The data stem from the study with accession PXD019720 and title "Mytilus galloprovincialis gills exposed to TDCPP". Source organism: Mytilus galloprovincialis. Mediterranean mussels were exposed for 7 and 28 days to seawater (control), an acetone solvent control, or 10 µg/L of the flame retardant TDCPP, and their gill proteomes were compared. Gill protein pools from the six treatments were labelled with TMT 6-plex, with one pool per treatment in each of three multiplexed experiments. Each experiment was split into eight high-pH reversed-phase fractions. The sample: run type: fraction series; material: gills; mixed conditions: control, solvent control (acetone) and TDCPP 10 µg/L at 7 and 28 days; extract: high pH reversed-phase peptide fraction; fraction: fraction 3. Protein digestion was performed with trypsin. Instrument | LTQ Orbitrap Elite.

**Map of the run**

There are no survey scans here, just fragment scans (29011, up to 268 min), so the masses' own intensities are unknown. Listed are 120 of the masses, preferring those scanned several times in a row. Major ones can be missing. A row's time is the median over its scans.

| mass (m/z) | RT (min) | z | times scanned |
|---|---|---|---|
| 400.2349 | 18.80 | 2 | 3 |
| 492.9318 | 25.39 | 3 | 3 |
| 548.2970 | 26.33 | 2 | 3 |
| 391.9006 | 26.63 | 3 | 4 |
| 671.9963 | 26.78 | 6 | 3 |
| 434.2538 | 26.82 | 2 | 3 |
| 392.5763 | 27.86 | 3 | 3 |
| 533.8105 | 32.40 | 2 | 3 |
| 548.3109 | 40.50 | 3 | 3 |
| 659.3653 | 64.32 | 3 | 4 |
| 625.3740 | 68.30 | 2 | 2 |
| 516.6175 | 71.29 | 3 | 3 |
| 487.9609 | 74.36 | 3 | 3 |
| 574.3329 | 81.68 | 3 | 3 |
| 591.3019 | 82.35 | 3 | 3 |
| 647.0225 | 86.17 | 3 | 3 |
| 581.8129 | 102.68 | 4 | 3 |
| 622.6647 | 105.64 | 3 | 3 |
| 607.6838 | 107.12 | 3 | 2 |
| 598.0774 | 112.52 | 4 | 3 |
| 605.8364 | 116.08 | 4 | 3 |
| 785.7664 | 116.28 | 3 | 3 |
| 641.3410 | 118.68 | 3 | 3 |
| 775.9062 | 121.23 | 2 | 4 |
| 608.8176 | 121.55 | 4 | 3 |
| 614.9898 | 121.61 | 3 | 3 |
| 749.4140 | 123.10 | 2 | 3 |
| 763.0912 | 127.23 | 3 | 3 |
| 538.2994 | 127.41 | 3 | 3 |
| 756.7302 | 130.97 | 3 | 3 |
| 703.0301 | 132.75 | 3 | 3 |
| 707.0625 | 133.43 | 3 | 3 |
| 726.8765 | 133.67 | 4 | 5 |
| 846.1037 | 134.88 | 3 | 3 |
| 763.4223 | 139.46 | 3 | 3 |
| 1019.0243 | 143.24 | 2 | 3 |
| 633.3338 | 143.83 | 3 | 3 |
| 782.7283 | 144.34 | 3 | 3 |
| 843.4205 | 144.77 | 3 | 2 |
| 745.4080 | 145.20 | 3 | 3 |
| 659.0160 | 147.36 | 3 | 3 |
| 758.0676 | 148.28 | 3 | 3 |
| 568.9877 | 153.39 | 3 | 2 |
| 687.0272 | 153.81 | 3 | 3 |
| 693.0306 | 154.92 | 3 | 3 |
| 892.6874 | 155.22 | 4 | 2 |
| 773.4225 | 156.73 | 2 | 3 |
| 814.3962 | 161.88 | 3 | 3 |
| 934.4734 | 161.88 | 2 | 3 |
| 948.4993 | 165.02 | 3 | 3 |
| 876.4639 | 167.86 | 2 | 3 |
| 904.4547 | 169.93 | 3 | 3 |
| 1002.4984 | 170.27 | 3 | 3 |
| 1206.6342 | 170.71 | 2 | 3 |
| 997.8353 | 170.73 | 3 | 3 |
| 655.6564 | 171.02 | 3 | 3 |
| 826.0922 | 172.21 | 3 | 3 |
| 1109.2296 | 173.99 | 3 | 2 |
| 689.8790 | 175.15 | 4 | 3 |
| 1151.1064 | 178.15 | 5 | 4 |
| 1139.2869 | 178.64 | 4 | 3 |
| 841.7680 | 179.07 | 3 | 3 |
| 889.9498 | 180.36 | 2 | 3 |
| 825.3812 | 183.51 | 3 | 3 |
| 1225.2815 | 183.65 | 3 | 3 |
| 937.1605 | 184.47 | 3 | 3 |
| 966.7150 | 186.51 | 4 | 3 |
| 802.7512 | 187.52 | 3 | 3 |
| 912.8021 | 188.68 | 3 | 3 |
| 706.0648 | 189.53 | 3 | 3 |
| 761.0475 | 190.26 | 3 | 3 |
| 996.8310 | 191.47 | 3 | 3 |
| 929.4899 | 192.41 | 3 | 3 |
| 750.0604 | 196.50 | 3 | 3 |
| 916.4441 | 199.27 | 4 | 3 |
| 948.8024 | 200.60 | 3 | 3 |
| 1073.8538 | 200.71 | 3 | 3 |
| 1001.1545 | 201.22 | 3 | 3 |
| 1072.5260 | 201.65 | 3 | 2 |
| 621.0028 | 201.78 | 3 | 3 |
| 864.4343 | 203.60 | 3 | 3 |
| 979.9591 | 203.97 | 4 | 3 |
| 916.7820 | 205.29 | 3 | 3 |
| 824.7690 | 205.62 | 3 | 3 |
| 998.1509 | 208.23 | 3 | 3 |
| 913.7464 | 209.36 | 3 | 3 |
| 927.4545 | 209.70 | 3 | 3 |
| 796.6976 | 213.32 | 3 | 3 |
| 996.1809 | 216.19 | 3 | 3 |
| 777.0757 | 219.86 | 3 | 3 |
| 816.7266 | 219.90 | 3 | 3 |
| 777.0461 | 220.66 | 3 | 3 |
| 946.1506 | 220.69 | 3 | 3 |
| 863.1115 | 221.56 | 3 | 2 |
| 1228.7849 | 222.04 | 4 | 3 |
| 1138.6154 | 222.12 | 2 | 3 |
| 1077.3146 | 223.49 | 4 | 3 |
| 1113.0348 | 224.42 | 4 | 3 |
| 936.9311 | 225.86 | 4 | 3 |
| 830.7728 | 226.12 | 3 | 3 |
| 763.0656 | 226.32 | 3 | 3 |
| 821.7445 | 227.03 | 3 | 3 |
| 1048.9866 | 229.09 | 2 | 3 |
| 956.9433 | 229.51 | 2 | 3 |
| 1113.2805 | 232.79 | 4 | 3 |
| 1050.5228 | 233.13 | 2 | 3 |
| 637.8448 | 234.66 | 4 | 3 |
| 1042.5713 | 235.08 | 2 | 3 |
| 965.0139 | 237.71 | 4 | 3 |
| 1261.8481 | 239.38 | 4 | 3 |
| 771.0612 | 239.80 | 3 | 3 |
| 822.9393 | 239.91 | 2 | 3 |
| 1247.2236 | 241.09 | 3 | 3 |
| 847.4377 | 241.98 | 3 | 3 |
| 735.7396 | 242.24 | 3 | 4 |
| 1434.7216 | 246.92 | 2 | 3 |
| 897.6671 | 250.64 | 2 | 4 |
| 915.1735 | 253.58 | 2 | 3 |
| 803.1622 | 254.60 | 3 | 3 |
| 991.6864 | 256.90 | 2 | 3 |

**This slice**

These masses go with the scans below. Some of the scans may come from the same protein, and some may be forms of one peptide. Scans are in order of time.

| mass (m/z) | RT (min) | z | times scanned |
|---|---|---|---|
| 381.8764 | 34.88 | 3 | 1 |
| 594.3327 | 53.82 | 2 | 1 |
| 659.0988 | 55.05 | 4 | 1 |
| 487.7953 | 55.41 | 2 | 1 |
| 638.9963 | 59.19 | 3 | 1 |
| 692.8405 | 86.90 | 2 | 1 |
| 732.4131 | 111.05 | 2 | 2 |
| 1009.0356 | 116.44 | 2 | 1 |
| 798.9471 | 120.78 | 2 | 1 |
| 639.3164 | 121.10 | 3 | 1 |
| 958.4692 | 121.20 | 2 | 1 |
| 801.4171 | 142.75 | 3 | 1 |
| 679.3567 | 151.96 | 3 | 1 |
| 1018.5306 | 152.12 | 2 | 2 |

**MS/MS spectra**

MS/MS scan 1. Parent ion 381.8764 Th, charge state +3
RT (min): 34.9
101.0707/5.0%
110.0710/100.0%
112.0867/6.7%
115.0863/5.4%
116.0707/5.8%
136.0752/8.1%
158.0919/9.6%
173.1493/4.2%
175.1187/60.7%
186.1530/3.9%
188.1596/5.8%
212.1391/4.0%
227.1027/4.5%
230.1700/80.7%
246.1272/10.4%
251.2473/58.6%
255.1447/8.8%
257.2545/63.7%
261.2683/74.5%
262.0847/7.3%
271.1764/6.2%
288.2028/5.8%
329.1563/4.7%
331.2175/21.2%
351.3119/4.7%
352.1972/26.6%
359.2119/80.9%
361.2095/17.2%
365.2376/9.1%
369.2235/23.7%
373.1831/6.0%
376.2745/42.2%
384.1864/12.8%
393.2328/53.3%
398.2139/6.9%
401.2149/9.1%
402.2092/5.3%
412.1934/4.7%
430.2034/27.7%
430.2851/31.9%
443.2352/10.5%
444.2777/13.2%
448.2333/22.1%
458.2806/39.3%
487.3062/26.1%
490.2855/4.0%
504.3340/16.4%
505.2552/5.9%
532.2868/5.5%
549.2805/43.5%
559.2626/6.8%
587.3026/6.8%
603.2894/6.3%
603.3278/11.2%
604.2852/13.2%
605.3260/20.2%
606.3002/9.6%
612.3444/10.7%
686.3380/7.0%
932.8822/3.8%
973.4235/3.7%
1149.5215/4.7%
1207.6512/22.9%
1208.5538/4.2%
Sequence: (tmt)-EVHTC(cam)LR (confidence 99%)
Protein: BRO1 domain-containing protein (MGAL_10B054977, A0A8B6FYY2)
Marked peaks: {"y1+": 175.1187, "y2+": 288.2028, "y3+": 448.2333, "y4+": 549.2805, "y5+": 686.3380, "b1+": 359.2119, "b2+": 458.2806, "y1-NH3+": 158.0919, "y2-NH3+": 271.1764, "a1+": 331.2175, "a2+": 430.2851, "imm H": 110.0710, "imm R-NH3": 112.0867, "whole tag": 230.1700}

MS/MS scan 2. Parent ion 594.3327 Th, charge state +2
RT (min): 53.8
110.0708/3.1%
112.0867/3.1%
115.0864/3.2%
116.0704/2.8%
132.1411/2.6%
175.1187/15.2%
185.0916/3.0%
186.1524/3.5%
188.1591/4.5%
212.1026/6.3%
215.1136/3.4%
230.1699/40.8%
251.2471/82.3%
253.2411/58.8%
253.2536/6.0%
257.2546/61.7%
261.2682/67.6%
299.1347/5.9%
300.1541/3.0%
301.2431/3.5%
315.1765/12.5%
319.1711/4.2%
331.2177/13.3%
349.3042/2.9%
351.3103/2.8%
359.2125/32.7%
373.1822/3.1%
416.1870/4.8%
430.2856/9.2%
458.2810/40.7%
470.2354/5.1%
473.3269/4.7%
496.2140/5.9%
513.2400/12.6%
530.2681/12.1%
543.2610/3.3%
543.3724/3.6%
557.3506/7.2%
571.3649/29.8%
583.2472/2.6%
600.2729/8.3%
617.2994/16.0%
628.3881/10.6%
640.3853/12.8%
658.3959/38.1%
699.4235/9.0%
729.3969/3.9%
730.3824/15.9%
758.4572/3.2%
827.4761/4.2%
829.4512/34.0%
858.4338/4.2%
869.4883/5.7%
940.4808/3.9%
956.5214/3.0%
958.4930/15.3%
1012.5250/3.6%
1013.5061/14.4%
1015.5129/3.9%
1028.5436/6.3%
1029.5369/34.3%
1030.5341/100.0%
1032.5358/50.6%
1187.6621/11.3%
Sequence: (tmt)-EVISPNSGR (confidence 99%)
Protein: EF-hand domain-containing family member C2 (MGAL_10B086786, A0A8B6FB46)
Marked peaks: {"y1+": 175.1187, "y3+": 319.1711, "y5+": 530.2681, "y6+": 617.2994, "y7+": 730.3824, "y8+": 829.4512, "b1+": 359.2125, "b2+": 458.2810, "b3+": 571.3649, "b4+": 658.3959, "b6+": 869.4883, "b7+": 956.5214, "y2-NH3+": 215.1136, "y4-NH3+": 416.1870, "y5-NH3+": 513.2400, "y6-NH3+": 600.2729, "b4-H2O+": 640.3853, "a1+": 331.2177, "a2+": 430.2856, "a3+": 543.3724, "parent+": 1187.6621, "internal SPN": 299.1347, "imm R-NH3": 112.0867, "whole tag": 230.1699}
Likely interfering peptide: (tmt)-VEVAAQANR/2 at m/z 593.84, with b3+ 557.3506, b4+ 628.3881, b5+ 699.4235, y7+ 729.3969, b6+ 827.4761

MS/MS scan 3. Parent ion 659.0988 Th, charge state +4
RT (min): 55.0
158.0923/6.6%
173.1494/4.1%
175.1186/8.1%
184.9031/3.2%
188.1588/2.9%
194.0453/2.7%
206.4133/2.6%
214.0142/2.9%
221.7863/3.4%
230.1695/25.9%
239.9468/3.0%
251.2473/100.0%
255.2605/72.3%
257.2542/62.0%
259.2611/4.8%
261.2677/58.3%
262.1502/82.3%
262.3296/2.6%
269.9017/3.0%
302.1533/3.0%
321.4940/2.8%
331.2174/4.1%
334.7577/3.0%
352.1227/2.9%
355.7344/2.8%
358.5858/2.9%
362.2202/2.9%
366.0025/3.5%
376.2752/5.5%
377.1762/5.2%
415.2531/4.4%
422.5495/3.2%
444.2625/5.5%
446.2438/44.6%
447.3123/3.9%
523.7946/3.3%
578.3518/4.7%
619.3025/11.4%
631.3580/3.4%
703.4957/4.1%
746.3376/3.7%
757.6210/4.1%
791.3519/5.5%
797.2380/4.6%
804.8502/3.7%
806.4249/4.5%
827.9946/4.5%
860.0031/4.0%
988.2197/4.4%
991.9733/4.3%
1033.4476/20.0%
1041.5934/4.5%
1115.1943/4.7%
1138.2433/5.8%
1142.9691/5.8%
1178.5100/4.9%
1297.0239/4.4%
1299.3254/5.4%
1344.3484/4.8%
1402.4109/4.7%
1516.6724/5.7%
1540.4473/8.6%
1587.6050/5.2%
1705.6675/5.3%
Sequence: (tmt)-TDPNK(tmt)K(tmt)NDNQGDELDSR (confidence 99%)
Protein: non-specific serine/threonine protein kinase (MGAL_10B094102, A0A8B6HFZ0)
Marked peaks: {"y1+": 175.1186, "y2+": 262.1502, "y3+": 377.1762, "y5+": 619.3025, "y7+": 791.3519, "y9+": 1033.4476, "b1+": 331.2174, "b2+": 446.2438, "y1-NH3+": 158.0923, "whole tag": 230.1695}

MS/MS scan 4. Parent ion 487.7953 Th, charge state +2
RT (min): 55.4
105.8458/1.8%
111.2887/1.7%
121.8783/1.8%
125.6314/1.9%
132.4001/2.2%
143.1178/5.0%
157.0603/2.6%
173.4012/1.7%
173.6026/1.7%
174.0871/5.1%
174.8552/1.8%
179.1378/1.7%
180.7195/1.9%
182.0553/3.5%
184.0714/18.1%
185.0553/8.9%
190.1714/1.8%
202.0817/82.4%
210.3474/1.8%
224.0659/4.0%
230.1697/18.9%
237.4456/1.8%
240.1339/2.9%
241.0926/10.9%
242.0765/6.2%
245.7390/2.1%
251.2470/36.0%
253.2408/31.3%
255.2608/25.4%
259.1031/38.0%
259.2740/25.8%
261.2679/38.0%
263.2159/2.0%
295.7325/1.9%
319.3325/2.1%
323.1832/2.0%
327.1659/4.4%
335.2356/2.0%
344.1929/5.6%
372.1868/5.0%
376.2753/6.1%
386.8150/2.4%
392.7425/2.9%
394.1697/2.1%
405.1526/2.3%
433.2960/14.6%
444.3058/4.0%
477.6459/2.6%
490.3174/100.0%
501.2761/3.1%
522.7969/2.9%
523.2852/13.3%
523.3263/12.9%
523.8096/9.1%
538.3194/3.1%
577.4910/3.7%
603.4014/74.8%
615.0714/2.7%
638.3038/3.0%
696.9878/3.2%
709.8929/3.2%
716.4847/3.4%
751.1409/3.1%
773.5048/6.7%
Sequence: NSGIIGGK(tmt) (confidence 99%)
Protein: EF-hand domain-containing family member C2 (MGAL_10B086786, A0A8B6FB46)
Marked peaks: {"y1+": 376.2753, "y2+": 433.2960, "y3+": 490.3174, "y4+": 603.4014, "y5+": 716.4847, "y6+": 773.5048, "b2+": 202.0817, "b3+": 259.1031, "b4+": 372.1868, "b2-H2O+": 184.0714, "b2-NH3+": 185.0553, "b3-H2O+": 241.0926, "b3-NH3+": 242.0765, "a2+": 174.0871, "a4+": 344.1929, "whole tag": 230.1697}

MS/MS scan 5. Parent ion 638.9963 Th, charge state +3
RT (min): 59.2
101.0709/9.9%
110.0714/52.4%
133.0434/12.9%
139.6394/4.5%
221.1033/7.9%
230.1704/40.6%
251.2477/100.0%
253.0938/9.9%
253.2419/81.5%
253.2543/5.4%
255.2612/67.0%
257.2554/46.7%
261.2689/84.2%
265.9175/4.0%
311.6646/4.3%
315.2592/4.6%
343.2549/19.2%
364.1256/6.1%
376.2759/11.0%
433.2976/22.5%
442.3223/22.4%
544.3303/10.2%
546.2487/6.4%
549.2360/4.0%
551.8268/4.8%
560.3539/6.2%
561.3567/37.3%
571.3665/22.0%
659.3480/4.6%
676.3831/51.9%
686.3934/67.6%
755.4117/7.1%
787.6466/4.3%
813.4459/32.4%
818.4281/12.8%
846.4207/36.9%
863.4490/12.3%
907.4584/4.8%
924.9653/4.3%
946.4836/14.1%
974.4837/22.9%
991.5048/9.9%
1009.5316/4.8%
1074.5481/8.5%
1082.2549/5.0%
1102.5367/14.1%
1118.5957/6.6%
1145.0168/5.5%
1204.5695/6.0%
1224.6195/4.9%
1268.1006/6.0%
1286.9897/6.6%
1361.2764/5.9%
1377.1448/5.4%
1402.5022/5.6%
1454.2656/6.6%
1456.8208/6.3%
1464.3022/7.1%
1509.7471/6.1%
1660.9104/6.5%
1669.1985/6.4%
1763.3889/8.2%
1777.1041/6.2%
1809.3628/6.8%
Sequence: (tmt)-LVEDC(cam)QQHDQGK(tmt) (confidence 99%)
Protein: EF-hand domain-containing family member C2 (MGAL_10B086786, A0A8B6FB46)
Marked peaks: {"y1+": 376.2759, "y2+": 433.2976, "y3+": 561.3567, "y4+": 676.3831, "y5+": 813.4459, "b1+": 343.2549, "b2+": 442.3223, "b3+": 571.3665, "b4+": 686.3934, "b5+": 846.4207, "b6+": 974.4837, "b7+": 1102.5367, "y3-NH3+": 544.3303, "a1+": 315.2592, "a5+": 818.4281, "a6+": 946.4836, "a7+": 1074.5481, "imm Q": 101.0709, "imm H": 110.0714, "imm C(cam)": 133.0434, "whole tag": 230.1704}

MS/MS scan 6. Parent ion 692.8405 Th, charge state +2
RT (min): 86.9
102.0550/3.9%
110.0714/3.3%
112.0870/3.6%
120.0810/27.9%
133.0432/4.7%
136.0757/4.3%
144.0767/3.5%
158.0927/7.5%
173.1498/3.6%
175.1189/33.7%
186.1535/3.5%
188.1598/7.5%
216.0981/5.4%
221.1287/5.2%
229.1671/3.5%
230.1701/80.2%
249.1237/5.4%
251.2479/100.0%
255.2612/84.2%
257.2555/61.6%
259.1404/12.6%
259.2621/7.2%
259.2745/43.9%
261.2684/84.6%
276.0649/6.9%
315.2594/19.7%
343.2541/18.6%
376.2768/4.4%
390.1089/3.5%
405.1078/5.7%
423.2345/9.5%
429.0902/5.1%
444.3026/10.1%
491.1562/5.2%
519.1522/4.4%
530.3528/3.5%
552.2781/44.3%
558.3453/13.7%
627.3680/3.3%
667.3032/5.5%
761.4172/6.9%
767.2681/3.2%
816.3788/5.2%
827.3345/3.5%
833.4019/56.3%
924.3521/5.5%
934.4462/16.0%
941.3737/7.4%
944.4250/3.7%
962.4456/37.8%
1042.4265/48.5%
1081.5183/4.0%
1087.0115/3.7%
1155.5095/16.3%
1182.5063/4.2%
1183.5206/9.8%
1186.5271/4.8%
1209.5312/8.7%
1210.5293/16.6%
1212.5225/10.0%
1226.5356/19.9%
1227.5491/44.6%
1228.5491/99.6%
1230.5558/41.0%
Sequence: (tmt)-ITNC(cam)DEFTR (confidence 99%)
Protein: EF-hand domain-containing family member C2 (MGAL_10B086786, A0A8B6FB46)
Marked peaks: {"y1+": 175.1189, "y3+": 423.2345, "y4+": 552.2781, "y5+": 667.3032, "y6+": 827.3345, "y7+": 941.3737, "y8+": 1042.4265, "b1+": 343.2541, "b2+": 444.3026, "b3+": 558.3453, "b5+": 833.4019, "b6+": 962.4456, "y1-NH3+": 158.0927, "y2-NH3+": 259.1404, "y7-NH3+": 924.3521, "b5-NH3+": 816.3788, "a1+": 315.2594, "a3+": 530.3528, "a6+": 934.4462, "internal NC(cam)D": 390.1089, "internal C(cam)DE": 405.1078, "internal TNC(cam)D": 491.1562, "internal NC(cam)DE": 519.1522, "imm E": 102.0550, "imm R-NH3": 112.0870, "imm F": 120.0810, "imm C(cam)": 133.0432, "whole tag": 230.1701}

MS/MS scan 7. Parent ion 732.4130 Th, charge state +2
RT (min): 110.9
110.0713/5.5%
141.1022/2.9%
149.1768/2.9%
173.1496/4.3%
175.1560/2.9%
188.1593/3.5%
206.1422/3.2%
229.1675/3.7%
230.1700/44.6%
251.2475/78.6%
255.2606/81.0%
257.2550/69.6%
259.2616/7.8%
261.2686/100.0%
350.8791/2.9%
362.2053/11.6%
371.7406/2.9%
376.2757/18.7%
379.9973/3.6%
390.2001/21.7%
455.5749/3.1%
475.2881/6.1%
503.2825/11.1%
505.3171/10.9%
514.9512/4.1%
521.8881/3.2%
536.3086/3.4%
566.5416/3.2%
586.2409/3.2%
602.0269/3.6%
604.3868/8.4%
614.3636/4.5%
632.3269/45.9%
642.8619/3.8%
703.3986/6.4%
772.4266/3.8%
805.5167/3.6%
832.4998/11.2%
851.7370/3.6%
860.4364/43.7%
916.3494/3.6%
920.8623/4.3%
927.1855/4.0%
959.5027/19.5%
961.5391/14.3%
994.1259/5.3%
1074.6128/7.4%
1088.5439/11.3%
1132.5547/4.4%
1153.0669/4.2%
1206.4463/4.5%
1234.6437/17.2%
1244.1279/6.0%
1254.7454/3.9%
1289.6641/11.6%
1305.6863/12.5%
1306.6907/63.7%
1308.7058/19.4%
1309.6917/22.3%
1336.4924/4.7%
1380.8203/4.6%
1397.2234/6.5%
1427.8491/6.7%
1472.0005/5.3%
Sequence: (tmt)-C(cam)LEVEVEK(tmt) (confidence 99%)
Protein: non-specific serine/threonine protein kinase (MGAL_10B094102, A0A8B6HFZ0)
Marked peaks: {"y1+": 376.2757, "y2+": 505.3171, "y3+": 604.3868, "y5+": 832.4998, "y6+": 961.5391, "y7+": 1074.6128, "b1+": 390.2001, "b2+": 503.2825, "b3+": 632.3269, "b5+": 860.4364, "b6+": 959.5027, "b7+": 1088.5439, "a1+": 362.2053, "a2+": 475.2881, "whole tag": 230.1700}

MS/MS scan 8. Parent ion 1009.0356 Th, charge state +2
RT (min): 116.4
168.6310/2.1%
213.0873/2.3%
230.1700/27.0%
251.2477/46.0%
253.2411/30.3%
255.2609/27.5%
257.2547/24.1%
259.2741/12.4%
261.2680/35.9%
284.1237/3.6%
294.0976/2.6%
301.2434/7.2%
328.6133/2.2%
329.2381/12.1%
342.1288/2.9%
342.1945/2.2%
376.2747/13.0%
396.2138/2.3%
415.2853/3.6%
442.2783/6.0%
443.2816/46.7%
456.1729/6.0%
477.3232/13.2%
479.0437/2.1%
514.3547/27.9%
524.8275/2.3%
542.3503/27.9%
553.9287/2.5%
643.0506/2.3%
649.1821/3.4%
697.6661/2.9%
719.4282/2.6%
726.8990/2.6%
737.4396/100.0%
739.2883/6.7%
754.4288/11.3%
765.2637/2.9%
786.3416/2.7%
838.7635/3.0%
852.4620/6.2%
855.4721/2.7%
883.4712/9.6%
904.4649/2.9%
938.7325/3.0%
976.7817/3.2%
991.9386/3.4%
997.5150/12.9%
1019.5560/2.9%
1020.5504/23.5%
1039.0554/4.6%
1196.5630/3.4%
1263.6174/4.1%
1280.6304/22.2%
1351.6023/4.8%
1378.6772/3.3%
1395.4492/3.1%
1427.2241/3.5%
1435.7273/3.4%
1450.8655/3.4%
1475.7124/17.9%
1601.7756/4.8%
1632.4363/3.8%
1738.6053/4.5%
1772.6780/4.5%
Sequence: (tmt)-VNVPDENPADPYTK(tmt) (confidence 99%)
Protein: EF-hand domain-containing family member C2 (MGAL_10B086786, A0A8B6FB46)
Marked peaks: {"y1+": 376.2747, "y2+": 477.3232, "y4+": 737.4396, "y5+": 852.4620, "y7+": 1020.5504, "y10+": 1378.6772, "y11+": 1475.7124, "b1+": 329.2381, "b2+": 443.2816, "b3+": 542.3503, "b5+": 754.4288, "b6+": 883.4712, "b7+": 997.5150, "b10+": 1280.6304, "y4-H2O+": 719.4282, "a1+": 301.2434, "a2+": 415.2853, "a3+": 514.3547, "a6+": 855.4721, "internal PD": 213.0873, "internal PAD": 284.1237, "internal PDE": 342.1288, "internal PDEN": 456.1729, "whole tag": 230.1700}

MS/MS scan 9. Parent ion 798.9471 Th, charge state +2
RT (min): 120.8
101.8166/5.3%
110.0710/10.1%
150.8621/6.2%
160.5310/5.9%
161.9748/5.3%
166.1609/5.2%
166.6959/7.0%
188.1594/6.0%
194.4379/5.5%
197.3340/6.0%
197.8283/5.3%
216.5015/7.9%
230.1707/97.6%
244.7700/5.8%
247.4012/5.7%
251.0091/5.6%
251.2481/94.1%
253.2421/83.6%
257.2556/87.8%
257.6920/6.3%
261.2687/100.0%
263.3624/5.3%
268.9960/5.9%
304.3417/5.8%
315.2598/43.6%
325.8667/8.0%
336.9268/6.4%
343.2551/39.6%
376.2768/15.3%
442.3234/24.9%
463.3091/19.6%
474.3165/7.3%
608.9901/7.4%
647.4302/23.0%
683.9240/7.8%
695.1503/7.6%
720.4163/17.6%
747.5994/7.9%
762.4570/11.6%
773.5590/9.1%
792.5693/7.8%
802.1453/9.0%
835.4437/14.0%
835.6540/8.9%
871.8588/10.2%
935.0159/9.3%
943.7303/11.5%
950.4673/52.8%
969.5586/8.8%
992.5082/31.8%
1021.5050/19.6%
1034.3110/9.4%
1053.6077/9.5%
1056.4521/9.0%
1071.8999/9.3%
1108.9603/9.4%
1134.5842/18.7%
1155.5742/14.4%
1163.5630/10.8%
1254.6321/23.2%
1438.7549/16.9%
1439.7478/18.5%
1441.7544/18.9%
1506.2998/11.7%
Sequence: (tmt)-IVYDDDAISK(tmt) (confidence 99%)
Protein: Chromodomain-helicase-DNA-binding protein 4 (MGAL_10B093480, A0A8B6G4I7)
Marked peaks: {"y1+": 376.2768, "y2+": 463.3091, "y4+": 647.4302, "y5+": 762.4570, "y7+": 992.5082, "y8+": 1155.5742, "y9+": 1254.6321, "b1+": 343.2551, "b2+": 442.3234, "b4+": 720.4163, "b5+": 835.4437, "b6+": 950.4673, "b7+": 1021.5050, "b8+": 1134.5842, "a1+": 315.2598, "whole tag": 230.1707}

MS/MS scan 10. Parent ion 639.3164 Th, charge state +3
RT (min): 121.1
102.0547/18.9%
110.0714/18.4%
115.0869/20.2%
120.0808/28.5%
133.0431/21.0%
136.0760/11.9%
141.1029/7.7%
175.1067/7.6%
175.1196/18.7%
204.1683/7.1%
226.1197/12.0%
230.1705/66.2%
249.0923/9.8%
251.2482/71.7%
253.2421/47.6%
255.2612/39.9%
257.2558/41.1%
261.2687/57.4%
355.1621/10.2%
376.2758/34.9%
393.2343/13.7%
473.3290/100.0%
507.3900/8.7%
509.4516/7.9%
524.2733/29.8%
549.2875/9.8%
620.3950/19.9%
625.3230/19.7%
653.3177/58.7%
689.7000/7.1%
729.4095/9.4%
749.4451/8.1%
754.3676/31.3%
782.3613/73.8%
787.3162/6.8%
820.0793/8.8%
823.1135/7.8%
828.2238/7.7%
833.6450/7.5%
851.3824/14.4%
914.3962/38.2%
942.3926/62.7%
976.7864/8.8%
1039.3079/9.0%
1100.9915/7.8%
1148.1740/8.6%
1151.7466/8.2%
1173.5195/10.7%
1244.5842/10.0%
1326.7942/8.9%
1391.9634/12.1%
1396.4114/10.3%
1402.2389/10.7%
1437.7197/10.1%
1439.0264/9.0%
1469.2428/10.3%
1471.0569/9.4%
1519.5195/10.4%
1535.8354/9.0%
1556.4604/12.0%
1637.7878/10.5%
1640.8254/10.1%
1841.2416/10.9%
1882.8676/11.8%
Sequence: (tmt)-YMEEC(cam)PQEFPK(tmt) (confidence 99%)
Protein: EF-hand domain-containing family member C2 (MGAL_10B086786, A0A8B6FB46)
Marked peaks: {"y1+": 376.2758, "y2+": 473.3290, "y3+": 620.3950, "y4+": 749.4451, "b1+": 393.2343, "b2+": 524.2733, "b3+": 653.3177, "b4+": 782.3613, "b5+": 942.3926, "a3+": 625.3230, "a4+": 754.3676, "a5+": 914.3962, "internal PQE": 355.1621, "imm E": 102.0547, "imm F": 120.0808, "imm C(cam)": 133.0431, "imm Y": 136.0760, "whole tag": 230.1705}

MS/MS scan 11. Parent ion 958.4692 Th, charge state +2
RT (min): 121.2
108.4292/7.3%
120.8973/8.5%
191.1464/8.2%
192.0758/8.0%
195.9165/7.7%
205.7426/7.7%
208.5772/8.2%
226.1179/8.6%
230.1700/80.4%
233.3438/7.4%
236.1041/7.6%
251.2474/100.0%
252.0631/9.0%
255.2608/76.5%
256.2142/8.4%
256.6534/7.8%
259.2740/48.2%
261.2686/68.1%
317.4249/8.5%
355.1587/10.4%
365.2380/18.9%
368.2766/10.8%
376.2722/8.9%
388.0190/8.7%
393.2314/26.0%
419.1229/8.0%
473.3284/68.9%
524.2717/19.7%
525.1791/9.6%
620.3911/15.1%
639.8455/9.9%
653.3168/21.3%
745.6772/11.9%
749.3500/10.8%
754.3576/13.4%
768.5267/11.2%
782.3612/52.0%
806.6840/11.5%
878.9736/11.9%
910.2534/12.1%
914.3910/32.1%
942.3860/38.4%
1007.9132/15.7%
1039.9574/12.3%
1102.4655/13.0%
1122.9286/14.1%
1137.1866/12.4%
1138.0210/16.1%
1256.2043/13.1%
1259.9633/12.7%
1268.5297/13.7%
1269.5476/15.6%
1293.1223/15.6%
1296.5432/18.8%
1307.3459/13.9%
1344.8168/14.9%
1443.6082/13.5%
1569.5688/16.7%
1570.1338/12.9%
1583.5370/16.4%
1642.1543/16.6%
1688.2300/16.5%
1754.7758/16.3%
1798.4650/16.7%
Same neutral mass as scan 10, at another charge and at about the same time. Recurring here: that scan's b1+, b2+, b3+, b4+, b5+, y1+, y2+ and y3+.
Sequence: (tmt)-YMEEC(cam)PQEFPK(tmt) (confidence 99%)
Protein: EF-hand domain-containing family member C2 (MGAL_10B086786, A0A8B6FB46)
Marked peaks: {"y1+": 376.2722, "y2+": 473.3284, "y3+": 620.3911, "b1+": 393.2314, "b2+": 524.2717, "b3+": 653.3168, "b4+": 782.3612, "b5+": 942.3860, "b8+": 1296.5432, "b9+": 1443.6082, "a1+": 365.2380, "a4+": 754.3576, "a5+": 914.3910, "internal PQE": 355.1587, "internal EEC(cam)": 419.1229, "whole tag": 230.1700}

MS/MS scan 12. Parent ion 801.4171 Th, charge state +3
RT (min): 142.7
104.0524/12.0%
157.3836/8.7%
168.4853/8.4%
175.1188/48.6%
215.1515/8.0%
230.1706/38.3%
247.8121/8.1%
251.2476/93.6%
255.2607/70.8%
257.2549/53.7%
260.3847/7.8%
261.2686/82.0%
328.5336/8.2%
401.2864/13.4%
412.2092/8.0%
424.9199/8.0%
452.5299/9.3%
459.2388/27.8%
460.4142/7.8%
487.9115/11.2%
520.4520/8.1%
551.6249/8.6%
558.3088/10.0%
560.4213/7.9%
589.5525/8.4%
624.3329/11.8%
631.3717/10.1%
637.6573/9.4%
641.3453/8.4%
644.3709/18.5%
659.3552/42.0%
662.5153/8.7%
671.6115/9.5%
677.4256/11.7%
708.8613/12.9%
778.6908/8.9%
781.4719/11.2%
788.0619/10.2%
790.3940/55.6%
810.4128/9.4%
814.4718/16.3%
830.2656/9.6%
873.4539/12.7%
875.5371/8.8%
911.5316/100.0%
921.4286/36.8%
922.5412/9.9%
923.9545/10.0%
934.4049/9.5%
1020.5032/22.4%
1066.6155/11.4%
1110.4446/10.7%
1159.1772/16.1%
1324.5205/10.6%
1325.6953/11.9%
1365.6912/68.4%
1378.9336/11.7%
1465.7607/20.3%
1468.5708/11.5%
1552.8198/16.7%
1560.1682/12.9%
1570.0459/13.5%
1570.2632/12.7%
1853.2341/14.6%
Sequence: (tmt)-NDVTMMVGEERPGIGGELLR (confidence 99%)
Protein: EF-hand domain-containing family member C2 (MGAL_10B086786, A0A8B6FB46)
Marked peaks: {"y1+": 175.1188, "y3+": 401.2864, "y6+": 644.3709, "y8+": 814.4718, "y9+": 911.5316, "b2+": 459.2388, "b3+": 558.3088, "b4+": 659.3552, "b5+": 790.3940, "b6+": 921.4286, "b7+": 1020.5032, "b4-H2O+": 641.3453, "imm M": 104.0524, "whole tag": 230.1706}

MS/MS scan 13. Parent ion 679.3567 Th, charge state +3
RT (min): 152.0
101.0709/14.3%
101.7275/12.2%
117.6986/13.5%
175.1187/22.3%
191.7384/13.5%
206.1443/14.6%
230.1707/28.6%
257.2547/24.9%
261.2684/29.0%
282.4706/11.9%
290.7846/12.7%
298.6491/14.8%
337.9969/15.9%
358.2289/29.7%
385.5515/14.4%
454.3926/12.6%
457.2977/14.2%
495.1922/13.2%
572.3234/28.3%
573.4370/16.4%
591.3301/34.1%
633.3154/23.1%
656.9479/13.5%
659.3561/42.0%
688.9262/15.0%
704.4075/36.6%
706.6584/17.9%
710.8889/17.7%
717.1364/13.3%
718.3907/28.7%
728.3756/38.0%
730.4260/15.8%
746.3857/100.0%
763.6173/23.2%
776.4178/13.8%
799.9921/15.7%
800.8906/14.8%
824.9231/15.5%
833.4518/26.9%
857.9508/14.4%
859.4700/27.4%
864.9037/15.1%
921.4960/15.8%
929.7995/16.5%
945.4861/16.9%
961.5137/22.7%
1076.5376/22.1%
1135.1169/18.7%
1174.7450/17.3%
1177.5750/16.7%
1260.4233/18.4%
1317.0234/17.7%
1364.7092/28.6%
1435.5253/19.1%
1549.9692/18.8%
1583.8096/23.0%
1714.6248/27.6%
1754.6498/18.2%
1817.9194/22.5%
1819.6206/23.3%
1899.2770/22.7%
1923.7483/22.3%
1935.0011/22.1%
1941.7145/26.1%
Sequence: (tmt)-QVDSSLTDQEIMTLAR (confidence 99%)
Protein: EF-hand domain-containing family member C2 (MGAL_10B086786, A0A8B6FB46)
Marked peaks: {"y1+": 175.1187, "y5+": 591.3301, "y6+": 704.4075, "y7+": 833.4518, "y8+": 961.5137, "y9+": 1076.5376, "y10+": 1177.5750, "b1+": 358.2289, "b2+": 457.2977, "b3+": 572.3234, "b4+": 659.3561, "b5+": 746.3857, "b6+": 859.4700, "b5-H2O+": 728.3756, "a5+": 718.3907, "imm Q": 101.0709, "whole tag": 230.1707}

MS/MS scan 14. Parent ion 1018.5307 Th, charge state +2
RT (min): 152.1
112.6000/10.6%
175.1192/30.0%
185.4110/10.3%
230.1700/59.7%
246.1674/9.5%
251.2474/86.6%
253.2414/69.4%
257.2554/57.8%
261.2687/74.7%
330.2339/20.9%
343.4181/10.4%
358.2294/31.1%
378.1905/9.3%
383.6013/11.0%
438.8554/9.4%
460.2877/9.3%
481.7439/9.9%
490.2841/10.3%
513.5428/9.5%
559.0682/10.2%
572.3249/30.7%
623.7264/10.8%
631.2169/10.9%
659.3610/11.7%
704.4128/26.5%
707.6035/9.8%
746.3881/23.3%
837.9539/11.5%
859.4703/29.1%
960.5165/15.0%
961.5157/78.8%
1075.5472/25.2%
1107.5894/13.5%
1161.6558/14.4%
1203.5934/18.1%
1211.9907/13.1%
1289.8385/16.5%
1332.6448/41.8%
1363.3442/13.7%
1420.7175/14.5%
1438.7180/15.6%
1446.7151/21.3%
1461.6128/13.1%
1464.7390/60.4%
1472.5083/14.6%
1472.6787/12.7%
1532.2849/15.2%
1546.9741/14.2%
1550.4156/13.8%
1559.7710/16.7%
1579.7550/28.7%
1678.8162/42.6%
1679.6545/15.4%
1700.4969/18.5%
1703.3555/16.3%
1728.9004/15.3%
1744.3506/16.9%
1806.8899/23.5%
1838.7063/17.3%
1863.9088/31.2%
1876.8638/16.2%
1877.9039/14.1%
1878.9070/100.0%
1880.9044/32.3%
Same neutral mass as scan 13, in a different charge state and at about the same time. Shared peaks include that scan's b1+, b3+, b4+, b5+, b6+, y1+, y6+ and y8+.
Sequence: (tmt)-QVDSSLTDQEIMTLAR (confidence 99%)
Protein: EF-hand domain-containing family member C2 (MGAL_10B086786, A0A8B6FB46)
Marked peaks: {"y1+": 175.1192, "y4+": 460.2877, "y6+": 704.4128, "y8+": 961.5157, "y13+": 1464.7390, "y14+": 1579.7550, "y15+": 1678.8162, "b1+": 358.2294, "b3+": 572.3249, "b4+": 659.3610, "b5+": 746.3881, "b6+": 859.4703, "b7+": 960.5165, "b8+": 1075.5472, "b9+": 1203.5934, "b10+": 1332.6448, "y13-H2O+": 1446.7151, "a1+": 330.2339, "whole tag": 230.1700}

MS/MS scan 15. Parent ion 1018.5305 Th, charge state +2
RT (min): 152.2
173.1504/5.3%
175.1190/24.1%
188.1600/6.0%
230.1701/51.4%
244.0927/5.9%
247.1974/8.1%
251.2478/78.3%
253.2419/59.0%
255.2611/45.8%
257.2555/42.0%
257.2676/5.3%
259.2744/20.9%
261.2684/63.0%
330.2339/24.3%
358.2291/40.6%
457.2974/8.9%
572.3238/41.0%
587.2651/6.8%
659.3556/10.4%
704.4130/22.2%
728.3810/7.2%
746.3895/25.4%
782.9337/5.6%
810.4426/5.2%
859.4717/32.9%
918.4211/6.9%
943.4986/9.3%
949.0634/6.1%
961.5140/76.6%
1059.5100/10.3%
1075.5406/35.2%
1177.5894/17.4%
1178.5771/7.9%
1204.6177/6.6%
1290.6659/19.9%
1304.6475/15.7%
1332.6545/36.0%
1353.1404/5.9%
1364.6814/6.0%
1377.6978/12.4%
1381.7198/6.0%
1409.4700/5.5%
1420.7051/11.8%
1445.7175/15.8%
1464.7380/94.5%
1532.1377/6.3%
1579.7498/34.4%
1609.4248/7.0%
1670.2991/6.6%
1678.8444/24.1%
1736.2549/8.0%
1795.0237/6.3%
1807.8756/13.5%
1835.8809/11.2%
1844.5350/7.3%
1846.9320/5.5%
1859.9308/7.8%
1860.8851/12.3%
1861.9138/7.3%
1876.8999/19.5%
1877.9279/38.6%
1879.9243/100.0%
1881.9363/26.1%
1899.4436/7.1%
Same precursor as scan 14 and at about the same time. The peaks in common include that scan's b8+, b10+, y1+, y6+, y8+, y13+, y14+ and y15+.
Sequence: (tmt)-QVDSSLTDQEIMTLAR (confidence 99%)
Protein: EF-hand domain-containing family member C2 (MGAL_10B086786, A0A8B6FB46)
Marked peaks: {"y1+": 175.1190, "y6+": 704.4130, "y8+": 961.5140, "y10+": 1177.5894, "y11+": 1290.6659, "y12+": 1377.6978, "y13+": 1464.7380, "y14+": 1579.7498, "y15+": 1678.8444, "b1+": 358.2291, "b2+": 457.2974, "b3+": 572.3238, "b4+": 659.3556, "b5+": 746.3895, "b6+": 859.4717, "b8+": 1075.5406, "b10+": 1332.6545, "y9-NH3+": 1059.5100, "b5-H2O+": 728.3810, "b7-NH3+": 943.4986, "a1+": 330.2339, "a10+": 1304.6475, "internal DQ": 244.0927, "whole tag": 230.1701}

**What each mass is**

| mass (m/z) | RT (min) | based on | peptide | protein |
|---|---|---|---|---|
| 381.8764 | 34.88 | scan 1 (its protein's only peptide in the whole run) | (tmt)-EVHTC(cam)LR | BRO1 domain-containing protein (A0A8B6FYY2) (rests on one peptide) |
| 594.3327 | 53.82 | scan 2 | (tmt)-EVISPNSGR | EF-hand domain-containing family member C2 (A0A8B6FB46) |
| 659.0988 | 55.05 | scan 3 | (tmt)-TDPNK(tmt)K(tmt)NDNQGDELDSR | non-specific serine/threonine protein kinase (A0A8B6HFZ0) |
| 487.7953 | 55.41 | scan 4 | NSGIIGGK(tmt) | EF-hand domain-containing family member C2 (A0A8B6FB46) |
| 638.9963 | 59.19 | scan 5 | (tmt)-LVEDC(cam)QQHDQGK(tmt) | EF-hand domain-containing family member C2 (A0A8B6FB46) |
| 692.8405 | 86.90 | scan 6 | (tmt)-ITNC(cam)DEFTR | EF-hand domain-containing family member C2 (A0A8B6FB46) |
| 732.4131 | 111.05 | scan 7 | (tmt)-C(cam)LEVEVEK(tmt) | non-specific serine/threonine protein kinase (A0A8B6HFZ0) |
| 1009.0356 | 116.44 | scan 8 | (tmt)-VNVPDENPADPYTK(tmt) | EF-hand domain-containing family member C2 (A0A8B6FB46) |
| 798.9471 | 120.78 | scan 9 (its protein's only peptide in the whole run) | (tmt)-IVYDDDAISK(tmt) | Chromodomain-helicase-DNA-binding protein 4 (A0A8B6G4I7) (rests on one peptide) |
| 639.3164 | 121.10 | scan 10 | (tmt)-YMEEC(cam)PQEFPK(tmt) | EF-hand domain-containing family member C2 (A0A8B6FB46) |
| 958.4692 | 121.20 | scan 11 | (tmt)-YMEEC(cam)PQEFPK(tmt) | EF-hand domain-containing family member C2 (A0A8B6FB46) |
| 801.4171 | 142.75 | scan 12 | (tmt)-NDVTMMVGEERPGIGGELLR | EF-hand domain-containing family member C2 (A0A8B6FB46) |
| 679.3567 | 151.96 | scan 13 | (tmt)-QVDSSLTDQEIMTLAR | EF-hand domain-containing family member C2 (A0A8B6FB46) |
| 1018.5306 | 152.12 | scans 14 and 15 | (tmt)-QVDSSLTDQEIMTLAR | EF-hand domain-containing family member C2 (A0A8B6FB46) |

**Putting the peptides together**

- Scans 2, 4, 5, 6, 8, 10, 11, 12, 13, 14 and 15: 8 peptides of EF-hand domain-containing family member C2 (MGAL_10B086786, A0A8B6FB46). These scans cover residues 42-61, 179-187, 197-210, 276-284, 481-488, 541-551, 598-613 and 648-659 of its 757 residues.
- Scans 3 and 7: 2 peptides of non-specific serine/threonine protein kinase (MGAL_10B094102, A0A8B6HFZ0). These scans cover residues 135-151 and 444-451 of its 486 residues.